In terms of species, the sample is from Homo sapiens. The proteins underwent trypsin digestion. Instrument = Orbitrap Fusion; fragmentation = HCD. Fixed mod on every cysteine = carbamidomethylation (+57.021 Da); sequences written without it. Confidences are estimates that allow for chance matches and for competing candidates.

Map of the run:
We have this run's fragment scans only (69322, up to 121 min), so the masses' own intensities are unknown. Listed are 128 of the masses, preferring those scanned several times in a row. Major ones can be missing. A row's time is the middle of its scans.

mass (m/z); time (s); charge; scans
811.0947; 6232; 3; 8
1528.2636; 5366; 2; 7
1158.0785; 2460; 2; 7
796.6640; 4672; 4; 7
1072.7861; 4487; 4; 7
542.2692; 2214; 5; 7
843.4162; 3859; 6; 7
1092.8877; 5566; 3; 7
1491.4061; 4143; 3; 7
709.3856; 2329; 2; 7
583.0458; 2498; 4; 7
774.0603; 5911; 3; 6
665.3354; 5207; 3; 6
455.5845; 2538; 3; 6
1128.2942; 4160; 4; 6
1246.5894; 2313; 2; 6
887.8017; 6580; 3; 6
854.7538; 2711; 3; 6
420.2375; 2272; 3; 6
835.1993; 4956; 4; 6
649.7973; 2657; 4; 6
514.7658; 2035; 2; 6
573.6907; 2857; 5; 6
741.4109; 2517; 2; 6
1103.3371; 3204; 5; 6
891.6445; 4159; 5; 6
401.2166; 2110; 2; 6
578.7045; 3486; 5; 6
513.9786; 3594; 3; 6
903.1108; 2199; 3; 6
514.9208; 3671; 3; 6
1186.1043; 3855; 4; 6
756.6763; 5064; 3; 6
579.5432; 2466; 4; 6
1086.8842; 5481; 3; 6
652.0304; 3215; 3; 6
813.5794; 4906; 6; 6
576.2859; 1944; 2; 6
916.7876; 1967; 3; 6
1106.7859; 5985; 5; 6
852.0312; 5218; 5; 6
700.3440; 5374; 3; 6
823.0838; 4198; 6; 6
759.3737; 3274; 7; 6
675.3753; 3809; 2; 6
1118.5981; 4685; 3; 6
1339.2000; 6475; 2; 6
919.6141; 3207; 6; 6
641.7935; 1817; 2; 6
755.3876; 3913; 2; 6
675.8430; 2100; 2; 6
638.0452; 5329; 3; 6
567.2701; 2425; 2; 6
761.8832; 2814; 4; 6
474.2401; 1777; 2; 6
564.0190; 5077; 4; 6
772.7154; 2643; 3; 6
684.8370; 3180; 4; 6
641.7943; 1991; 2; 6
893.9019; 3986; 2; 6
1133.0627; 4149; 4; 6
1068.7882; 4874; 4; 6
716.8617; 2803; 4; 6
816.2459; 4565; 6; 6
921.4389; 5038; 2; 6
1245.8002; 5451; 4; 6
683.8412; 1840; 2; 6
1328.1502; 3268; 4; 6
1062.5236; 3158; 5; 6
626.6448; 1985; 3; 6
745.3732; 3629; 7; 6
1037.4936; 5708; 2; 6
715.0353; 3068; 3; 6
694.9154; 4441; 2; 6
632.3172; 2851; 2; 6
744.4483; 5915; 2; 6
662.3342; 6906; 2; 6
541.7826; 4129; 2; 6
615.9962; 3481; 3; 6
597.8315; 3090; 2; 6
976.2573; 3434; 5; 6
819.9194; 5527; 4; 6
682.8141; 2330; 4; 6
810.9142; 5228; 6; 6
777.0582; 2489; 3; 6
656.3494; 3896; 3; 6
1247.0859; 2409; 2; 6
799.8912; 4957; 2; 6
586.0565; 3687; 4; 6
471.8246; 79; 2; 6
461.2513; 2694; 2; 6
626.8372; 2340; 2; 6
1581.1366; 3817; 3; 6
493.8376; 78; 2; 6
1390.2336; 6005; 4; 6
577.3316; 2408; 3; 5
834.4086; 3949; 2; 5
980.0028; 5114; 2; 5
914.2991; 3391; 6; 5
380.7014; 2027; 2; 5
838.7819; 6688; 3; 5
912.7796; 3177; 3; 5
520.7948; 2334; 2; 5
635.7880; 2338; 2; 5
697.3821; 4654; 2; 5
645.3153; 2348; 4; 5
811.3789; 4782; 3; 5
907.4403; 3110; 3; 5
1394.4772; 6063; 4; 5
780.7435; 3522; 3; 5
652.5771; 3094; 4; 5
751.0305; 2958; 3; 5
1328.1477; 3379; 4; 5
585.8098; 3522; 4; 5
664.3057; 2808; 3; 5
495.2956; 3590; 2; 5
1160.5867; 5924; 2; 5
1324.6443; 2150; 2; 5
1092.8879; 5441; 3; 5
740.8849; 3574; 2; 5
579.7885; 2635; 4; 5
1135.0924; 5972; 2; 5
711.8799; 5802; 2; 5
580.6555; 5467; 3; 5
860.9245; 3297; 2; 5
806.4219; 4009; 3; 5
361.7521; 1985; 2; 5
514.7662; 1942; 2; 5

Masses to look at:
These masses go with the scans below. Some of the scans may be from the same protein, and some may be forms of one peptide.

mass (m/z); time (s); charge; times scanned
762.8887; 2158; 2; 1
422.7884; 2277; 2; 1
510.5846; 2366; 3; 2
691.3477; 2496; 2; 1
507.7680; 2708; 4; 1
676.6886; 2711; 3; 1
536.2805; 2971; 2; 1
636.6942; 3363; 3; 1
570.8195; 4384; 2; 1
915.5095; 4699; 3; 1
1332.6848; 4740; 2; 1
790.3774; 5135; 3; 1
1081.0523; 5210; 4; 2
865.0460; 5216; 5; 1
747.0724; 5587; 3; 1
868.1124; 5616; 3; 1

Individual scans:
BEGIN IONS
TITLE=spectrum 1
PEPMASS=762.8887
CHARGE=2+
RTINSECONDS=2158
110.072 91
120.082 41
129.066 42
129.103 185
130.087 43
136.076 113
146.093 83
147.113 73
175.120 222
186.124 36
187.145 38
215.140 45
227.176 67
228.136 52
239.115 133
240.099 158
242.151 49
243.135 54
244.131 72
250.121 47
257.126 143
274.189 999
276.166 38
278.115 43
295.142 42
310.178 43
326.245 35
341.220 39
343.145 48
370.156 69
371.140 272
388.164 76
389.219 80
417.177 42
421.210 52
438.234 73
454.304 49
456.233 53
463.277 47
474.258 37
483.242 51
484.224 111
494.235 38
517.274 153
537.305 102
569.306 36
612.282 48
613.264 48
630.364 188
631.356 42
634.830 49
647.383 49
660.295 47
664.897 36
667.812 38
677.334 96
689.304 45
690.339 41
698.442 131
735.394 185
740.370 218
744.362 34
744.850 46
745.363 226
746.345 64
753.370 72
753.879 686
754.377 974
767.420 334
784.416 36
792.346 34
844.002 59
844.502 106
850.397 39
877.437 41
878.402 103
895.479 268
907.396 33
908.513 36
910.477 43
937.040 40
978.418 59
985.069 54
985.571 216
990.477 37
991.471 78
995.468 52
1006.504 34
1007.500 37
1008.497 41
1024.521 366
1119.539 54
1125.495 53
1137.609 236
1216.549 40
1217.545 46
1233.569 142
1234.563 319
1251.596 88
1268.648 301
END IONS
Peaks accounted for:
110.072 → imm H
175.120 → y(1)
215.140 → int LE-CO
239.115 → b(2)-H2O
240.099 → b(2)-NH3
242.151 → int LQ
243.135 → int LE
257.126 → b(2)
274.189 → y(2)
370.156 → b(3)-H2O
371.140 → b(3)-NH3
388.164 → b(3)
389.219 → y(3)
483.242 → b(4)-H2O
484.224 → b(4)-NH3
494.235 → int HLQD
517.274 → y(4)
569.306 → y(9)++
612.282 → b(5)-H2O
613.264 → b(5)-NH3
630.364 → y(5)
634.830 → y(10)++
690.339 → y(11)-NH3++
753.879 → precursor-H2O++
754.377 → precursor-NH3++
767.420 → y(6)
895.479 → y(7)
991.471 → b(8)-NH3
1006.504 → y(8)-H2O
1007.500 → y(8)-NH3
1008.497 → b(8)
1024.521 → y(8)
1119.539 → b(9)-NH3
1137.609 → y(9)
1233.569 → b(10)-H2O
1234.563 → b(10)-NH3
1251.596 → b(10)
1268.648 → y(10)
Ranked matches:
  QQMLEQHLQDVR 99%
Source protein: Signal transducer and activator of transcription 3 (STAT3, P40763)

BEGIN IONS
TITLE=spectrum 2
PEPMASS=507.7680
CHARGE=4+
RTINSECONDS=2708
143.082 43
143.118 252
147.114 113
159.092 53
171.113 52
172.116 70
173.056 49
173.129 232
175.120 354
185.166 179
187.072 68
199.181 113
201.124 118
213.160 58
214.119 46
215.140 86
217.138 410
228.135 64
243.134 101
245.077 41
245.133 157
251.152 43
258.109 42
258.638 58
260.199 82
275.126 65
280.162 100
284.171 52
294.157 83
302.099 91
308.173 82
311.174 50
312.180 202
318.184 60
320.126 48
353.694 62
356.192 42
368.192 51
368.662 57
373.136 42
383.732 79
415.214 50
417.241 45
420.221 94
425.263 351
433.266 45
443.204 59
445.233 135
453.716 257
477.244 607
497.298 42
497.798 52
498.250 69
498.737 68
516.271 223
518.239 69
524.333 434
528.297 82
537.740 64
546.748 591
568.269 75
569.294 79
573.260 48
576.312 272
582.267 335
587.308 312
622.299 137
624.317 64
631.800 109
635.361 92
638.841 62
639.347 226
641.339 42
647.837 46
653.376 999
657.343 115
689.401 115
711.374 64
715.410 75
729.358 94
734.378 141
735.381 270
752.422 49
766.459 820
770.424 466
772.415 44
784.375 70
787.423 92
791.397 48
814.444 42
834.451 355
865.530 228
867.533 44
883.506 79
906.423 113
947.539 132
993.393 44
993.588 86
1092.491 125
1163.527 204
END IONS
Peaks accounted for:
143.082 → int AA
143.118 → a(2)
171.113 → b(2)
173.056 → int GD
175.120 → y(1)
185.166 → int VI-CO
187.072 → int EG
213.160 → int VI
215.140 → int IE-CO
228.135 → int GAV
243.134 → int IE
245.077 → int DE
251.152 → int LH
258.109 → int EGA
258.638 → b(5)++
275.126 → int HH
294.157 → b(6)++
302.099 → int GDE
308.173 → b(3)
312.180 → y(2)
318.184 → y(5)-H2O++
320.126 → int FGD
373.136 → int DEGA
383.732 → y(6)++
425.263 → y(3)
433.266 → y(7)++
445.233 → b(4)
453.716 → b(9)++
497.298 → y(9)++
497.798 → y(9)++ M+1
516.271 → b(5)
518.239 → b(10)++
524.333 → y(4)
537.740 → b(11)-H2O++
546.748 → b(11)++
569.294 → b(6)-H2O
573.260 → b(12)-H2O++
582.267 → b(12)++
587.308 → b(6)
631.800 → b(13)++
635.361 → y(5)-H2O
638.841 → y(12)-H2O++
653.376 → y(5)
734.378 → b(7)
766.459 → y(6)
791.397 → b(8)
865.530 → y(7)
906.423 → b(9)
993.588 → y(9)
1092.491 → b(11)
1163.527 → b(12)
Ranked matches:
  AVHHAAFGDEGAVIEVLHR 99%
Source protein: E3 ubiquitin-protein ligase MIB1 (MIB1, Q86YT6)

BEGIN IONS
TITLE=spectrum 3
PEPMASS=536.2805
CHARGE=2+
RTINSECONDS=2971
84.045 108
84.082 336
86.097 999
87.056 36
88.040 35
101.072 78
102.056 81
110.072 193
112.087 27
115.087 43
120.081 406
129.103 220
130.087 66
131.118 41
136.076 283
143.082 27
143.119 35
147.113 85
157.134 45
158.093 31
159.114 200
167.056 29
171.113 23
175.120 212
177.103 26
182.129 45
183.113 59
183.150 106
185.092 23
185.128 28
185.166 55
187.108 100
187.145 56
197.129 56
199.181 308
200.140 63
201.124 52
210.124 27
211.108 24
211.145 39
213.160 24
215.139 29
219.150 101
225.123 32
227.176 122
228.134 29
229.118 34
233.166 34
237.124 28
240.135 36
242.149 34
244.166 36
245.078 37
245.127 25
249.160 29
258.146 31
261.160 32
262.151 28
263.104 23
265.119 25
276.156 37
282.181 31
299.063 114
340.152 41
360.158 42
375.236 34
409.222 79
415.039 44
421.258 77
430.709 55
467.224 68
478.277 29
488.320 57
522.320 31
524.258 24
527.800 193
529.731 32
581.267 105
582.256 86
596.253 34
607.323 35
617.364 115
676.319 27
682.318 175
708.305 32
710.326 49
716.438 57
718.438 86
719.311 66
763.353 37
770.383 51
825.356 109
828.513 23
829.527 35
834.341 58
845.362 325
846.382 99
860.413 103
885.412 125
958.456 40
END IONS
Peaks accounted for:
86.097 → imm L/I
88.040 → imm D
112.087 → imm R-NH3
120.081 → imm F
136.076 → imm Y
158.093 → y(1)-NH3
175.120 → y(1)
199.181 → a(2)
227.176 → b(2)
245.127 → y(2)-NH3
262.151 → y(2)
409.222 → y(3)
581.267 → y(5)
682.318 → y(6)
845.362 → y(7)
958.456 → y(8)
Ranked matches:
  LLYTGDFSR 99%
Source protein: Cleavage and polyadenylation specificity factor subunit 3 (CPSF3, Q9UKF6)

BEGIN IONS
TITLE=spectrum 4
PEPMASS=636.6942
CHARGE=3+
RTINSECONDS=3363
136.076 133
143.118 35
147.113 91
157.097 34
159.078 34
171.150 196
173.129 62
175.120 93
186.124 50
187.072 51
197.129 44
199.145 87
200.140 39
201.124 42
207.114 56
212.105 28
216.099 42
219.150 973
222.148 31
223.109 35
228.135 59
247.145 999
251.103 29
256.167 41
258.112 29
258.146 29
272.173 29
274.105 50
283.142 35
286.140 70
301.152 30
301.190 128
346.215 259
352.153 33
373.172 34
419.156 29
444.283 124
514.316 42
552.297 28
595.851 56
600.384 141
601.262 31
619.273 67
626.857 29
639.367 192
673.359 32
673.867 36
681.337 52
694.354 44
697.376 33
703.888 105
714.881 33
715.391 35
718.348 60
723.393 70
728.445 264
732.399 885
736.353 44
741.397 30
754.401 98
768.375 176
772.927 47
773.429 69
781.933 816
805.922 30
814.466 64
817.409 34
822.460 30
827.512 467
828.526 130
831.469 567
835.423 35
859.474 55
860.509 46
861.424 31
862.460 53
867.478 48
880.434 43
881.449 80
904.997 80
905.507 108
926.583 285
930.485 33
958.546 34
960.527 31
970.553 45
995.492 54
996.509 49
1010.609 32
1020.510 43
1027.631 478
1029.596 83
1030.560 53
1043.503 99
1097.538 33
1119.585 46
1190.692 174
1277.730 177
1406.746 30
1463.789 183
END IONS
Peaks accounted for:
136.076 → imm Y
147.113 → y(1)
157.097 → int VG
159.078 → int GE-CO
171.150 → int VV-CO
173.129 → int TV-CO
187.072 → int GE
199.145 → int VV
200.140 → int VQ-CO
201.124 → int TV
219.150 → a(2)
223.109 → int SY-CO
228.135 → int VQ
247.145 → b(2)
251.103 → int SY
256.167 → int VVG
274.105 → int GES
286.140 → int VGE
346.215 → b(3)
352.153 → int SYT
373.172 → int VGES
444.283 → y(4)
514.316 → y(9)++
595.851 → y(10)++
600.384 → y(5)
639.367 → y(11)++
703.888 → y(12)++
723.393 → y(13)-H2O++
728.445 → y(6)
732.399 → y(13)++
772.927 → y(14)-H2O++
773.429 → y(14)-H2O++ M+1
781.933 → y(14)++
822.460 → y(15)-H2O++
827.512 → y(7)
831.469 → y(15)++
881.449 → b(8)
904.997 → y(16)++
926.583 → y(8)
1010.609 → y(9)-NH3
1027.631 → y(9)
1190.692 → y(10)
1277.730 → y(11)
1463.789 → y(13)
Ranked matches:
  VFVVGESYTVVQRPSLK 99%
Source protein: Inositol-tetrakisphosphate 1-kinase (ITPK1, Q13572)

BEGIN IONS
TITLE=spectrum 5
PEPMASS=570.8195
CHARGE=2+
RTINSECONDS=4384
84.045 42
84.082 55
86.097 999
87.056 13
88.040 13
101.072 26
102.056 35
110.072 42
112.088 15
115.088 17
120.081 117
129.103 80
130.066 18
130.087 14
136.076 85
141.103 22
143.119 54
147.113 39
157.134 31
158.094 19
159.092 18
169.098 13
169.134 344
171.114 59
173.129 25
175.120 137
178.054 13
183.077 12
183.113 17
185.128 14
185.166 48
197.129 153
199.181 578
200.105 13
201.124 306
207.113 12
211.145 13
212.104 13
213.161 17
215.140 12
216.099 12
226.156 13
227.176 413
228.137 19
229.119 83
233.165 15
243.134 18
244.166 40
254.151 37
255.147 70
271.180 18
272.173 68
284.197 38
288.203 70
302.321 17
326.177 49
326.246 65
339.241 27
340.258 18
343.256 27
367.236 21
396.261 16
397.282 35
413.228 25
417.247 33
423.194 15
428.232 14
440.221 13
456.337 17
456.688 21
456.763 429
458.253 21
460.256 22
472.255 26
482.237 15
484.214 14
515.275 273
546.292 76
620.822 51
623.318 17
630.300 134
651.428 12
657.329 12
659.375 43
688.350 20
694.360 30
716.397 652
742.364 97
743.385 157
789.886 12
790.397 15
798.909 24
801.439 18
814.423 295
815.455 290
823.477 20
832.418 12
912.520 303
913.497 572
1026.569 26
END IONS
Peaks accounted for:
84.045 → imm E-H2O
86.097 → imm L/I
88.040 → a(1)
102.056 → imm E
112.088 → imm R-NH3
143.119 → int GL-CO
158.094 → y(1)-NH3
169.134 → int PV-CO
171.114 → int GL
175.120 → y(1)
197.129 → int PV
201.124 → a(2)
211.145 → int LP
215.140 → int LE-CO
229.119 → b(2)
243.134 → int LE
254.151 → int PVG
271.180 → y(2)-NH3
288.203 → y(2)
326.177 → b(3)
367.236 → int LPVG
417.247 → y(3)
456.763 → y(8)++
546.292 → y(4)
659.375 → y(5)
716.397 → y(6)
912.520 → y(8)
Ranked matches:
  DLPVGLEELR 99%
Source protein: Lysine-specific demethylase 5C (KDM5C, P41229) (or a close relative)

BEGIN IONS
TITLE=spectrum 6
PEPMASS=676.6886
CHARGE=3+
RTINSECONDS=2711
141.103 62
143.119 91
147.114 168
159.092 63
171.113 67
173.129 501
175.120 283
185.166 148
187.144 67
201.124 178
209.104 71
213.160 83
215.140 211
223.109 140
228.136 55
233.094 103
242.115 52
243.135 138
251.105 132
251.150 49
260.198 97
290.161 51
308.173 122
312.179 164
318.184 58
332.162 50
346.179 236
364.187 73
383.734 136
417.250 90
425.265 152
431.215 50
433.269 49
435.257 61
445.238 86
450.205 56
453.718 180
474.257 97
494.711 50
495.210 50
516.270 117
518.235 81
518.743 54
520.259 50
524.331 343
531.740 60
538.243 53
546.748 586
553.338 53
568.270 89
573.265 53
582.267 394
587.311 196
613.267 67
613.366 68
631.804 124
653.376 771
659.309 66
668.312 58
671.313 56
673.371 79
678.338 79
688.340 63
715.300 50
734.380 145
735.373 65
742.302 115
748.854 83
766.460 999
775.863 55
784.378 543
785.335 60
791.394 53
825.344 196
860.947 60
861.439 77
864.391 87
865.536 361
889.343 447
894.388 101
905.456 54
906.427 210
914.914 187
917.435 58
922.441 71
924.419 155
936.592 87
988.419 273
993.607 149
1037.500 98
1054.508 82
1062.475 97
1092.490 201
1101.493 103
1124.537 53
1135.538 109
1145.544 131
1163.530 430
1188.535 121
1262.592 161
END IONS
The same neutral mass as scan 2, in a different charge state and at about the same time. Recurring here: that scan's y(2), y(3), y(4), y(5), y(6), y(6)++, y(7) and y(7)++.
Peaks accounted for:
143.119 → a(2)
171.113 → b(2)
175.120 → y(1)
185.166 → int VI-CO
209.104 → int HA
213.160 → int VI
215.140 → int IE-CO
228.136 → int GAV
243.135 → int IE
251.150 → int LH
290.161 → b(3)-H2O
308.173 → b(3)
312.179 → y(2)
318.184 → y(5)-H2O++
383.734 → y(6)++
425.265 → y(3)
433.269 → y(7)++
445.238 → b(4)
453.718 → b(9)++
516.270 → b(5)
518.235 → b(10)++
524.331 → y(4)
546.748 → b(11)++
573.265 → b(12)-H2O++
582.267 → b(12)++
587.311 → b(6)
631.804 → b(13)++
653.376 → y(5)
688.340 → b(14)++
734.380 → b(7)
766.460 → y(6)
791.394 → b(8)
860.947 → y(16)++
865.536 → y(7)
906.427 → b(9)
1092.490 → b(11)
1135.538 → a(12)
1163.530 → b(12)
1262.592 → b(13)
Ranked matches:
  AVHHAAFGDEGAVIEVLHR 99%
Source protein: E3 ubiquitin-protein ligase MIB1 (MIB1, Q86YT6)

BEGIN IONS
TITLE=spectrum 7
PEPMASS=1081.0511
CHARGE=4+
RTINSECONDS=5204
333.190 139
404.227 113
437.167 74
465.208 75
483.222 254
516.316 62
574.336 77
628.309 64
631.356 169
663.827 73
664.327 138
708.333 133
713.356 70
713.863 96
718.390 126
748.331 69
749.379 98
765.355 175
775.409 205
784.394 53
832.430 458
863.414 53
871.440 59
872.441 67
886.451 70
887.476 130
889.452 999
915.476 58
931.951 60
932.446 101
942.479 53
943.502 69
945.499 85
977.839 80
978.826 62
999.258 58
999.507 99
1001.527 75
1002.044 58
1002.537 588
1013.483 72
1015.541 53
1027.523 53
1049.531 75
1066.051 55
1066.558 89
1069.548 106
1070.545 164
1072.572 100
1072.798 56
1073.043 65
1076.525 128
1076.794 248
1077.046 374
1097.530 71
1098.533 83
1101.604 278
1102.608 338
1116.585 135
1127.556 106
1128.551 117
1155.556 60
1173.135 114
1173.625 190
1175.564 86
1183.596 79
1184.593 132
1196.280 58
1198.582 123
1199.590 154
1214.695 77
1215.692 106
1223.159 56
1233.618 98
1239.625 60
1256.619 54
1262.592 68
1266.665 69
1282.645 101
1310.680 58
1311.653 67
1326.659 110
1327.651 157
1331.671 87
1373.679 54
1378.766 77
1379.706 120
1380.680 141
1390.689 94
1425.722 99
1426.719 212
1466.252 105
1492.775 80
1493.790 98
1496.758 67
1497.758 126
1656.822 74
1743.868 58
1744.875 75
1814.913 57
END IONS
Peaks accounted for:
516.316 → y(4)
887.476 → y(15)++
945.499 → y(25)+++
977.839 → y(26)+++
1001.527 → y(17)++
1049.531 → y(28)+++
1066.051 → y(18)++
1066.558 → y(18)++ M+1
1076.525 → precursor-H2O++++
1076.794 → precursor-NH3++++
1077.046 → precursor-NH3++++ M+1
1116.585 → y(19)++
1173.135 → y(20)++
1175.564 → b(10)
1262.592 → b(11)
1390.689 → b(12)
1466.252 → y(26)++
1744.875 → b(31)-H2O++
Ranked matches:
  ESIFFNSHNVSKPESSSVLTELDKIEGVFERPSDEVIR 90%
Source protein: Inositol-tetrakisphosphate 1-kinase (ITPK1, Q13572)
Further peaks fit a co-eluting peptide: QEPQPQGPPPAAGAVASYDYLVIGGGSGGLASAR, charge 3, m/z 1080.21; its peaks: y(3) 333.190, y(4) 404.227, b(4) 483.222, y(6) 574.336, y(7) 631.356, b(6) 708.333, y(8) 718.390, b(7) 765.355, y(9) 775.409, y(10) 832.430, y(11) 889.452, y(12) 1002.537, y(13) 1101.604, b(11) 1127.556, b(12) 1198.582, y(14) 1214.695, b(15) 1425.722, y(16) 1492.775, b(16) 1496.758

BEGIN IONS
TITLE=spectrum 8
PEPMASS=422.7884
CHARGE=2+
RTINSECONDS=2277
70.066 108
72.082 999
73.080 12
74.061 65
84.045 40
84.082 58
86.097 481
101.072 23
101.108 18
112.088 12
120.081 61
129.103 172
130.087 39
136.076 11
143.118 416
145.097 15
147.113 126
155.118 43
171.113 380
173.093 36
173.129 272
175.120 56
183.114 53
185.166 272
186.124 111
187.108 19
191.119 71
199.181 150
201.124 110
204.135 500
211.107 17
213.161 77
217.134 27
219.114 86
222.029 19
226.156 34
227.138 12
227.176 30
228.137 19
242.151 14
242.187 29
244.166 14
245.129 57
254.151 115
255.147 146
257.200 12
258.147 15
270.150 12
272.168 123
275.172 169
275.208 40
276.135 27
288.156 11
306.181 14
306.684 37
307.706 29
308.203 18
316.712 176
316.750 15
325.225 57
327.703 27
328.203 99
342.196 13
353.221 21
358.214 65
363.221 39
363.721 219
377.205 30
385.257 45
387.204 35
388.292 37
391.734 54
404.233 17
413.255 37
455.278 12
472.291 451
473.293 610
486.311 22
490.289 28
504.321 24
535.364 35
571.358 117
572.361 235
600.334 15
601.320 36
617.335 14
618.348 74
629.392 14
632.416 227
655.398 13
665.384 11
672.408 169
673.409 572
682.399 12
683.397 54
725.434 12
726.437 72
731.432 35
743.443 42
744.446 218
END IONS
Peaks accounted for:
70.066 → imm P
72.082 → imm V
84.082 → imm K-NH3
86.097 → imm L/I
101.108 → imm K
120.081 → imm F
129.103 → y(1)-H2O
130.087 → y(1)-NH3
147.113 → y(1)
185.166 → a(2)
213.161 → b(2)
257.200 → y(2)-H2O
275.208 → y(2)
316.712 → y(5)++
358.214 → int PFL
388.292 → y(3)
486.311 → int PFLK
535.364 → y(4)
632.416 → y(5)
Ranked matches:
  LVPFLKK 65%
Source protein: Eukaryotic peptide chain release factor GTP-binding subunit ERF3A (GSPT1, P15170) (or a close relative), if the peptide is right
Further peaks fit a co-eluting peptide: VATVSLPR, charge 2, m/z 421.76; its peaks: b(2) 171.113, y(1) 175.120, y(3) 385.257, y(4) 472.291, y(5) 571.358, y(6) 672.408, y(7) 743.443

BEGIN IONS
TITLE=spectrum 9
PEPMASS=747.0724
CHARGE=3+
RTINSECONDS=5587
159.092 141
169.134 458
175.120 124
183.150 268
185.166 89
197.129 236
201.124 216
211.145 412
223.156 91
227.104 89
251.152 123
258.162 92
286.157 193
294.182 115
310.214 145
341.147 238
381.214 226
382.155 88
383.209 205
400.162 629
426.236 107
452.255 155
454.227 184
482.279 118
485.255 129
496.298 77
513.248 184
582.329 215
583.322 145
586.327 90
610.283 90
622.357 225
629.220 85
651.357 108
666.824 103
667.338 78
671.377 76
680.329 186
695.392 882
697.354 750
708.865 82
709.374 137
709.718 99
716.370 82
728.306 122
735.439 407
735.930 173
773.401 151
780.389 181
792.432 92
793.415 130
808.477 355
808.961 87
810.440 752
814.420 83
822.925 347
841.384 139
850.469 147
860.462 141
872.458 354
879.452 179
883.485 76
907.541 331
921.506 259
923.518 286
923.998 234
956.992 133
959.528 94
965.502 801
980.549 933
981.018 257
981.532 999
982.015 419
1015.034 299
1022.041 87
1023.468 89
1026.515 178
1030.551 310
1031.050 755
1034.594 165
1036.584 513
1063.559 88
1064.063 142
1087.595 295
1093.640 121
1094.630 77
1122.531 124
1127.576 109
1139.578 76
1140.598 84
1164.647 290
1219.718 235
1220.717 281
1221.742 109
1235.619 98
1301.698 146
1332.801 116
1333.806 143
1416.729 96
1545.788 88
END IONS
Peaks accounted for:
159.092 → imm W
175.120 → y(1)
183.150 → a(2)
211.145 → b(2)
310.214 → b(3)
383.209 → int PVW
482.279 → int PVWV
496.298 → b(4)
651.357 → y(10)++
695.392 → y(5)
708.865 → y(11)++
709.374 → y(17)+++
716.370 → b(12)++
773.401 → y(12)++
808.477 → y(6)
814.420 → y(13)-NH3++
822.925 → y(13)++
872.458 → y(14)++
907.541 → y(7)
956.992 → y(15)-NH3++
965.502 → y(15)++
1015.034 → y(16)++
1036.584 → y(8)
1063.559 → y(17)++
1064.063 → y(17)++ M+1
1164.647 → y(9)
1301.698 → y(10)
1416.729 → y(11)
1545.788 → y(12)
Ranked matches:
  LPVWVVEDHQEVLPFIYR 99%
Source protein: UPF0489 protein C5orf22 (C5orf22, Q49AR2)

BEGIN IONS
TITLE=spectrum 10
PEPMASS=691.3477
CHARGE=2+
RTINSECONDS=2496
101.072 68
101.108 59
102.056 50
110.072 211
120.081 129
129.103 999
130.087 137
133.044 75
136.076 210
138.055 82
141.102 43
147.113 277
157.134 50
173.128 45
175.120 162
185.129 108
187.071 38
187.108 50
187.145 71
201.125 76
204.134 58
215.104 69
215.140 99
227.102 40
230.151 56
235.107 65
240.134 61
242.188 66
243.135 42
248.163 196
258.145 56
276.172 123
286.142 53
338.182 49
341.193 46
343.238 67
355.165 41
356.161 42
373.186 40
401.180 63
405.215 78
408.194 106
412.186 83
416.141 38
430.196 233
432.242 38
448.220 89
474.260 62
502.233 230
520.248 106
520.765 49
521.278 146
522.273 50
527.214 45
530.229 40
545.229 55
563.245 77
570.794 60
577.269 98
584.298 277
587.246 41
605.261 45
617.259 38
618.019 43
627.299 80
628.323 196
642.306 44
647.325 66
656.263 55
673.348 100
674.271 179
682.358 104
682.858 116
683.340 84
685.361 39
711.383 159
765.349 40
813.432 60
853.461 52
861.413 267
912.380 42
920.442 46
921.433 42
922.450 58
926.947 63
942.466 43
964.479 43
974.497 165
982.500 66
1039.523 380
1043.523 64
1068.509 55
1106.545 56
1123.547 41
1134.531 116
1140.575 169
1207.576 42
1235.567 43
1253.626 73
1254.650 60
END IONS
Peaks accounted for:
101.108 → imm K
102.056 → imm E
120.081 → imm F
129.103 → y(1)-H2O
130.087 → y(1)-NH3
133.044 → imm C(cam)
147.113 → y(1)
187.108 → a(2)
215.104 → b(2)
230.151 → y(2)-H2O
248.163 → y(2)
401.180 → int RED
408.194 → y(3)
521.278 → y(4)
584.298 → y(9)++
765.349 → y(6)
861.413 → b(7)
974.497 → b(8)
1068.509 → y(8)
1134.531 → b(9)
1207.576 → a(10)
1235.567 → b(10)
Ranked matches:
  VDVFREDLCTK 99%
Source protein: Proteasome activator complex subunit 1 (PSME1, Q06323)

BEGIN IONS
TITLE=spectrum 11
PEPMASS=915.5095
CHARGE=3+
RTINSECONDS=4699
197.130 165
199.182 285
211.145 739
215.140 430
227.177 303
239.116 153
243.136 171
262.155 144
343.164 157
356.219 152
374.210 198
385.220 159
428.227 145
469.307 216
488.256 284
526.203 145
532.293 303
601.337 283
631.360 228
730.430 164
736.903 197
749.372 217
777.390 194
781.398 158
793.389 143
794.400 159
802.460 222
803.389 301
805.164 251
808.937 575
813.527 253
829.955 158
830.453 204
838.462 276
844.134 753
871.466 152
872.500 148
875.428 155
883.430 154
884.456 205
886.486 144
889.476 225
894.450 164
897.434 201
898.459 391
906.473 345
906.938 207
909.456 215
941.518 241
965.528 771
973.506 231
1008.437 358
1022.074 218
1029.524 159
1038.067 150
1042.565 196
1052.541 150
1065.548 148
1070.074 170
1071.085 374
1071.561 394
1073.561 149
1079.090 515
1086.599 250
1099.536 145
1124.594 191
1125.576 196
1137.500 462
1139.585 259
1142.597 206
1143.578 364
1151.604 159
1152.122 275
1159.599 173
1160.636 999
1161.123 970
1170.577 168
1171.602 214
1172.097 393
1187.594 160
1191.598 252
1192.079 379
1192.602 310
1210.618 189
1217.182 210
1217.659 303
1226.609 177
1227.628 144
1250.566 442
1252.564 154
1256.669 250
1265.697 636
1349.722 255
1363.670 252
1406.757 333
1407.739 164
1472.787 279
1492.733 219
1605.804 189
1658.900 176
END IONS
Peaks accounted for:
197.130 → b(2)-H2O
215.140 → b(2)
374.210 → int PLY
385.220 → y(3)
488.256 → int PLYN
532.293 → y(4)
601.337 → int PLYNL
631.360 → y(5)
730.430 → y(6)
736.903 → y(13)++
829.955 → b(16)++
830.453 → b(16)++ M+1
844.134 → y(23)+++
886.486 → y(16)++
906.473 → y(17)-NH3++
965.528 → y(18)++
1022.074 → y(19)++
1070.074 → y(20)-H2O++
1079.090 → y(20)++
1086.599 → y(9)
1151.604 → y(21)-H2O++
1152.122 → y(21)-NH3++
1160.636 → y(21)++
1217.182 → y(22)++
1256.669 → y(23)-H2O++
1265.697 → y(23)++
1472.787 → y(13)
1658.900 → b(16)
Ranked matches:
  TIPLYNLTGLSVSNGKDQLVVFHTK 99%
Source protein: Unconventional myosin-Id (MYO1D, O94832)

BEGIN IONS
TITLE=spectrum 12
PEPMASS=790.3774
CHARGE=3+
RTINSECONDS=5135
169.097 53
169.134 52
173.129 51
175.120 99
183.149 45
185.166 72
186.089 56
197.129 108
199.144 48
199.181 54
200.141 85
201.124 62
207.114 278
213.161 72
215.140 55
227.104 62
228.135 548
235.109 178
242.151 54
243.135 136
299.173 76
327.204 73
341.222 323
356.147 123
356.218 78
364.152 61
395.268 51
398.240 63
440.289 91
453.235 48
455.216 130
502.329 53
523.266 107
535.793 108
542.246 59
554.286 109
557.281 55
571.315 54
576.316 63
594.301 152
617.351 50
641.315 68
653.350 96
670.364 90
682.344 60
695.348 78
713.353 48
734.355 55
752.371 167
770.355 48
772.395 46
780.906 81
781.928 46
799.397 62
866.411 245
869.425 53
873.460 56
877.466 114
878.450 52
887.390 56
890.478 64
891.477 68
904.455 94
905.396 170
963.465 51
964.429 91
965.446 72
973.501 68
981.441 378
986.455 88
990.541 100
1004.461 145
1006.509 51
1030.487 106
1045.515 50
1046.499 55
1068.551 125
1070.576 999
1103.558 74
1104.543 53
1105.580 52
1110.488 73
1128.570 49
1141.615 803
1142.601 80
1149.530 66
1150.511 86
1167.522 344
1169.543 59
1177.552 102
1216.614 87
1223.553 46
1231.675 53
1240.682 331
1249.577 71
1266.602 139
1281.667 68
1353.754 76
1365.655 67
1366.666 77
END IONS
Peaks accounted for:
175.120 → y(1)
207.114 → a(2)
235.109 → b(2)
356.147 → int PEE
364.152 → b(3)
455.216 → int PEEV
523.266 → y(4)
554.286 → int PEEVV
594.301 → y(5)
653.350 → int PEEVVV
695.348 → y(6)
734.355 → y(7)-H2O
752.371 → y(7)
866.411 → y(8)
905.396 → b(8)
981.441 → y(9)
986.455 → b(9)-H2O
1004.461 → b(9)
1167.522 → y(10)
1266.602 → y(11)
1365.655 → y(12)
1366.666 → y(12) M+1
Ranked matches:
  SFESPEEVVVVWDNGTAANYR 99%
Source protein: E3 ubiquitin-protein ligase MIB1 (MIB1, Q86YT6)

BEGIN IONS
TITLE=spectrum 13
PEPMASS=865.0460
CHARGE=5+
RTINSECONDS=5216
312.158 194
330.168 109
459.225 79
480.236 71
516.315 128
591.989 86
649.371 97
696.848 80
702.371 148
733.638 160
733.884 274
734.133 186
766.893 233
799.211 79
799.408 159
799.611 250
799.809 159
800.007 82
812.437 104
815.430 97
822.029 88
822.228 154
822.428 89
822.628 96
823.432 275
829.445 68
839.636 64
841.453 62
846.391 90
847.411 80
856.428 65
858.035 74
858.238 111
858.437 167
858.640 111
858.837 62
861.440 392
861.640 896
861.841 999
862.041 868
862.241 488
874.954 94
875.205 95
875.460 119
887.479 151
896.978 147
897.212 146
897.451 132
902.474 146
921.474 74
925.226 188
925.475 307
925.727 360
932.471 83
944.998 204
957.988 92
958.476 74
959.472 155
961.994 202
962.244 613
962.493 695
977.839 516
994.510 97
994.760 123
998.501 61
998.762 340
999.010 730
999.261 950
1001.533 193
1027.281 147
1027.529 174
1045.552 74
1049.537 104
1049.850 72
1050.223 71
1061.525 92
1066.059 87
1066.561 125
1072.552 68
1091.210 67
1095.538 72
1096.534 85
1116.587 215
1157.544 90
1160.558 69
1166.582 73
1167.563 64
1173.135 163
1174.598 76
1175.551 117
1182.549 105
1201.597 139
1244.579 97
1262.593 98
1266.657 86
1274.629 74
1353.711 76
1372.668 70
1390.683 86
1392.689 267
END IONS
The same neutral mass as scan 7, in a different charge state and at about the same time. Shared peaks include that scan's y(4), y(15)++, y(17)++, y(18)++, y(19)++, y(20)++, y(26)+++ and y(28)+++.
Peaks accounted for:
312.158 → b(3)-H2O
330.168 → b(3)
459.225 → b(4)-H2O
516.315 → y(4)
591.989 → y(15)+++
702.371 → y(12)++
766.893 → y(13)++
799.211 → y(35)^5
799.408 → y(35)^5 M+1
799.611 → y(35)^5 M+2
799.809 → y(35)^5 M+3
815.430 → y(7)
823.432 → y(14)++
861.440 → precursor-H2O^5
861.640 → precursor-NH3^5
861.841 → precursor-NH3^5 M+1
862.041 → precursor-NH3^5 M+2
862.241 → precursor-NH3^5 M+3
887.479 → y(15)++
902.474 → y(24)+++
944.998 → y(16)++
977.839 → y(26)+++
1001.533 → y(17)++
1049.537 → y(28)+++
1066.059 → y(18)++
1066.561 → y(18)++ M+1
1116.587 → y(19)++
1157.544 → b(10)-H2O
1160.558 → b(21)++
1173.135 → y(20)++
1175.551 → b(10)
1244.579 → b(11)-H2O
1262.593 → b(11)
1274.629 → b(23)++
1372.668 → b(12)-H2O
1390.683 → b(12)
Ranked matches:
  ESIFFNSHNVSKPESSSVLTELDKIEGVFERPSDEVIR 90%
Source protein: Inositol-tetrakisphosphate 1-kinase (ITPK1, Q13572)

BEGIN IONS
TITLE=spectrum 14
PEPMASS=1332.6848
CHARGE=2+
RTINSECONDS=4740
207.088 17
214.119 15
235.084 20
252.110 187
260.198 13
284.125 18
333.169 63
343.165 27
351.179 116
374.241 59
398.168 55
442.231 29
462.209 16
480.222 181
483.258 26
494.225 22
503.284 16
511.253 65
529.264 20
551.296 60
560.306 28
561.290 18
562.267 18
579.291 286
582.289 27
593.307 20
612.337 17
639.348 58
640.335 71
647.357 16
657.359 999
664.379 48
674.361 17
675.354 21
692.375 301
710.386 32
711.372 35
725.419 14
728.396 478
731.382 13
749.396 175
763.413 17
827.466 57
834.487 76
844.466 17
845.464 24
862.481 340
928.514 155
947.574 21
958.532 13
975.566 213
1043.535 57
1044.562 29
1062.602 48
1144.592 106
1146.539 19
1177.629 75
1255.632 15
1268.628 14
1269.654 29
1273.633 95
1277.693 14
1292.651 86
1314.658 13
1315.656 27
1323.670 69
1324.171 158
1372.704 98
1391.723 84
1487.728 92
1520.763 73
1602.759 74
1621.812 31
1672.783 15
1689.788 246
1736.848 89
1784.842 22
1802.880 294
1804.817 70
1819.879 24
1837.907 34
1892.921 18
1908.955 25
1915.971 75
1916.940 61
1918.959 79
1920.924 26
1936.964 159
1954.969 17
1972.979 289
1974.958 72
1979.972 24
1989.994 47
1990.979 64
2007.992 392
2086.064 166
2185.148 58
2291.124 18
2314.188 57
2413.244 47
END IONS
Peaks accounted for:
214.119 → int NV
235.084 → b(2)-NH3
252.110 → b(2)
260.198 → y(2)
284.125 → int PGE
333.169 → b(3)-H2O
343.165 → int NVE
351.179 → b(3)
374.241 → y(3)
398.168 → int PGEN
442.231 → int NVEV
462.209 → b(4)-H2O
480.222 → b(4)
503.284 → y(4)
511.253 → int PGENL
551.296 → a(5)
560.306 → y(5)
562.267 → b(5)-NH3
579.291 → b(5)
639.348 → y(6)-H2O
640.335 → y(6)-NH3
657.359 → y(6)
664.379 → a(6)
674.361 → b(6)-H2O
675.354 → b(6)-NH3
692.375 → b(6)
710.386 → y(7)-H2O
711.372 → y(7)-NH3
728.396 → y(7)
731.382 → b(7)-H2O
749.396 → b(7)
827.466 → y(8)
834.487 → a(8)
844.466 → b(8)-H2O
862.481 → b(8)
928.514 → y(9)
947.574 → a(9)
958.532 → b(9)-NH3
975.566 → b(9)
1043.535 → y(10)
1062.602 → b(10)
1144.592 → y(11)
1177.629 → b(11)
1255.632 → y(12)-H2O
1273.633 → y(12)
1292.651 → b(12)
1323.670 → precursor-H2O++
1324.171 → precursor-NH3++
1372.704 → y(13)
1391.723 → b(13)
1487.728 → y(14)
1520.763 → b(14)
1602.759 → y(15)
1621.812 → b(15)
1689.788 → y(16)
1736.848 → b(16)
1802.880 → y(17)
1819.879 → b(17)-H2O
1908.955 → a(18)
1915.971 → y(18)
1918.959 → b(18)-H2O
1936.964 → b(18)
1954.969 → y(19)-H2O
1972.979 → y(19)
1989.994 → b(19)-H2O
1990.979 → b(19)-NH3
2007.992 → b(19)
2086.064 → y(20)
2185.148 → y(21)
2291.124 → b(22)
2314.188 → y(22)
2413.244 → y(23)
Ranked matches:
  HNVEVLGILSDDVETDTVAPGENLK 99%
Source protein: Eukaryotic peptide chain release factor GTP-binding subunit ERF3A (GSPT1, P15170)

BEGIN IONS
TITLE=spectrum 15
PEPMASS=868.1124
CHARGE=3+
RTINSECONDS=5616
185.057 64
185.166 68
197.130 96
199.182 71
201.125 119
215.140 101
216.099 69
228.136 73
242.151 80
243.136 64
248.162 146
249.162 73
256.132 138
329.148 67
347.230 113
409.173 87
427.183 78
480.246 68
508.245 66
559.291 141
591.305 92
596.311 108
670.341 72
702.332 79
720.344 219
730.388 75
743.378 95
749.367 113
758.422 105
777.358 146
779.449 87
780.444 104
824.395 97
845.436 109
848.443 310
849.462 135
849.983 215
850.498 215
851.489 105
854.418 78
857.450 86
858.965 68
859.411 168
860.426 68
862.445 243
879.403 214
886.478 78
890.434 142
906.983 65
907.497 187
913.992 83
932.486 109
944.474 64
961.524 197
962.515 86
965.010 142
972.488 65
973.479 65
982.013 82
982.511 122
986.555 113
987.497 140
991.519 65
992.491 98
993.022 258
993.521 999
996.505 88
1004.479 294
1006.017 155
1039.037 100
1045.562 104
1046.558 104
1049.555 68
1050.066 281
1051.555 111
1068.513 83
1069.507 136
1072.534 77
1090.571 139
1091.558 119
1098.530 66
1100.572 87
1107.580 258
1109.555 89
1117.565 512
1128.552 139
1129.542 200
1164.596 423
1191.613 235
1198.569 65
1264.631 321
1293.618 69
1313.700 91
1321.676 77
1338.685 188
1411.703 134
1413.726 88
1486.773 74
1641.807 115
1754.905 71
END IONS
Peaks accounted for:
197.130 → a(2)
248.162 → y(2)
347.230 → y(3)
409.173 → b(4)-H2O
427.183 → b(4)
508.245 → b(5)-H2O
559.291 → b(10)++
591.305 → y(5)
596.311 → y(10)++
702.332 → y(6)-H2O
720.344 → y(6)
743.378 → y(12)++
777.358 → b(7)
848.443 → y(7)
862.445 → precursor-NH3+++
890.434 → b(8)
961.524 → y(8)
982.013 → y(16)++
982.511 → y(16)++ M+1
1004.479 → b(9)
1039.037 → y(17)++
1090.571 → y(9)
1117.565 → b(10)
1128.552 → b(19)++
1191.613 → y(10)
1264.631 → b(11)
1321.676 → y(11)-NH3
1338.685 → y(11)
1411.703 → b(12)
1641.807 → b(14)
1754.905 → b(15)
Ranked matches:
  [Gln->pyro-Glu]-QIDSVNHINLFFTELKEEDVTK 99%
Source protein: Elongator complex protein 1 (ELP1, O95163)

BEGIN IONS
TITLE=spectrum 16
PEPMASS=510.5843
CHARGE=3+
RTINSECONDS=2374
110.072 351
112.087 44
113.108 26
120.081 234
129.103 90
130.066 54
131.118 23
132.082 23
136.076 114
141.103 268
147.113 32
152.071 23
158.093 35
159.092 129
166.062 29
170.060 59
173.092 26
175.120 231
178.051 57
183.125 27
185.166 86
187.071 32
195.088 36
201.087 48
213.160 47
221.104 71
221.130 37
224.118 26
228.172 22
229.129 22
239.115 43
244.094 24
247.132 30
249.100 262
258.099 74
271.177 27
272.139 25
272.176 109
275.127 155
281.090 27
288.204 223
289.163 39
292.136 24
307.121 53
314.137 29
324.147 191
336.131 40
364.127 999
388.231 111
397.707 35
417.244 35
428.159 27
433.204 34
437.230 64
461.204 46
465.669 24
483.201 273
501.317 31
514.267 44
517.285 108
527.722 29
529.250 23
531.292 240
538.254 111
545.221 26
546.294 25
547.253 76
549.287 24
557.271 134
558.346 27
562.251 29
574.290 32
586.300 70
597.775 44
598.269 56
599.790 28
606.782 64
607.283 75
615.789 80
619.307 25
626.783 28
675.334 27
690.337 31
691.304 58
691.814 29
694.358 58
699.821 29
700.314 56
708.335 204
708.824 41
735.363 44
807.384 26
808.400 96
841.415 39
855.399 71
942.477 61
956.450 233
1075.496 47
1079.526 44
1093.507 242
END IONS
Peaks accounted for:
110.072 → imm H
112.087 → imm R-NH3
120.081 → imm F
136.076 → imm Y
158.093 → y(1)-NH3
159.092 → imm W
175.120 → y(1)
271.177 → y(2)-NH3
272.176 → a(2)
288.204 → y(2)
417.244 → y(3)
437.230 → b(3)
461.204 → int WHH
514.267 → y(4)-NH3
531.292 → y(4)
538.254 → y(8)-H2O++
546.294 → a(4)
547.253 → y(8)++
574.290 → b(4)
606.782 → y(9)-H2O++
607.283 → y(9)-NH3++
615.789 → y(9)++
694.358 → y(5)
699.821 → y(10)-H2O++
700.314 → y(10)-NH3++
708.824 → y(10)++
841.415 → y(6)
956.450 → y(7)
1075.496 → y(8)-H2O
1093.507 → y(8)
Ranked matches:
  IWHHS[Formyl]FYNELR 90%
Source protein: Actin, aortic smooth muscle (ACTA2, P62736) (or a close relative)

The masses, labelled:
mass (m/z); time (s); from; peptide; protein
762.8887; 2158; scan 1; QQMLEQHLQDVR; STAT3
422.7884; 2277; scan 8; LVPFLKK (uncertain); GSPT1 (or a close relative), if the peptide is right
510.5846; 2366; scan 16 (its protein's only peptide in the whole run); IWHHS[Formyl]FYNELR; ACTA2 (or a close relative) (rests on one peptide)
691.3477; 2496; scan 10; VDVFREDLCTK; PSME1
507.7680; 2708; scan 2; AVHHAAFGDEGAVIEVLHR; MIB1
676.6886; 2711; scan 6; AVHHAAFGDEGAVIEVLHR; MIB1
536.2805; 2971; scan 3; LLYTGDFSR; CPSF3
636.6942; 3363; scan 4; VFVVGESYTVVQRPSLK; ITPK1
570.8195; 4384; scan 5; DLPVGLEELR; KDM5C (or a close relative)
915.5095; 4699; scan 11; TIPLYNLTGLSVSNGKDQLVVFHTK; MYO1D
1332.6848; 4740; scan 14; HNVEVLGILSDDVETDTVAPGENLK; GSPT1
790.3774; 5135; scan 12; SFESPEEVVVVWDNGTAANYR; MIB1
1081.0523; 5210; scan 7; ESIFFNSHNVSKPESSSVLTELDKIEGVFERPSDEVIR; ITPK1
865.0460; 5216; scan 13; ESIFFNSHNVSKPESSSVLTELDKIEGVFERPSDEVIR; ITPK1
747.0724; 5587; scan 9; LPVWVVEDHQEVLPFIYR; C5orf22
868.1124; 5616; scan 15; [Gln->pyro-Glu]-QIDSVNHINLFFTELKEEDVTK; ELP1

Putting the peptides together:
- Scans 2, 6 and 12: 2 peptides of E3 ubiquitin-protein ligase MIB1 (MIB1, Q86YT6). These scans cover residues 41-61 and 500-518 of its 1006 residues.
- Scans 4, 7 and 13: 2 peptides of Inositol-tetrakisphosphate 1-kinase (ITPK1, Q13572). These scans cover residues 200-216 and 226-263 of its 414 residues.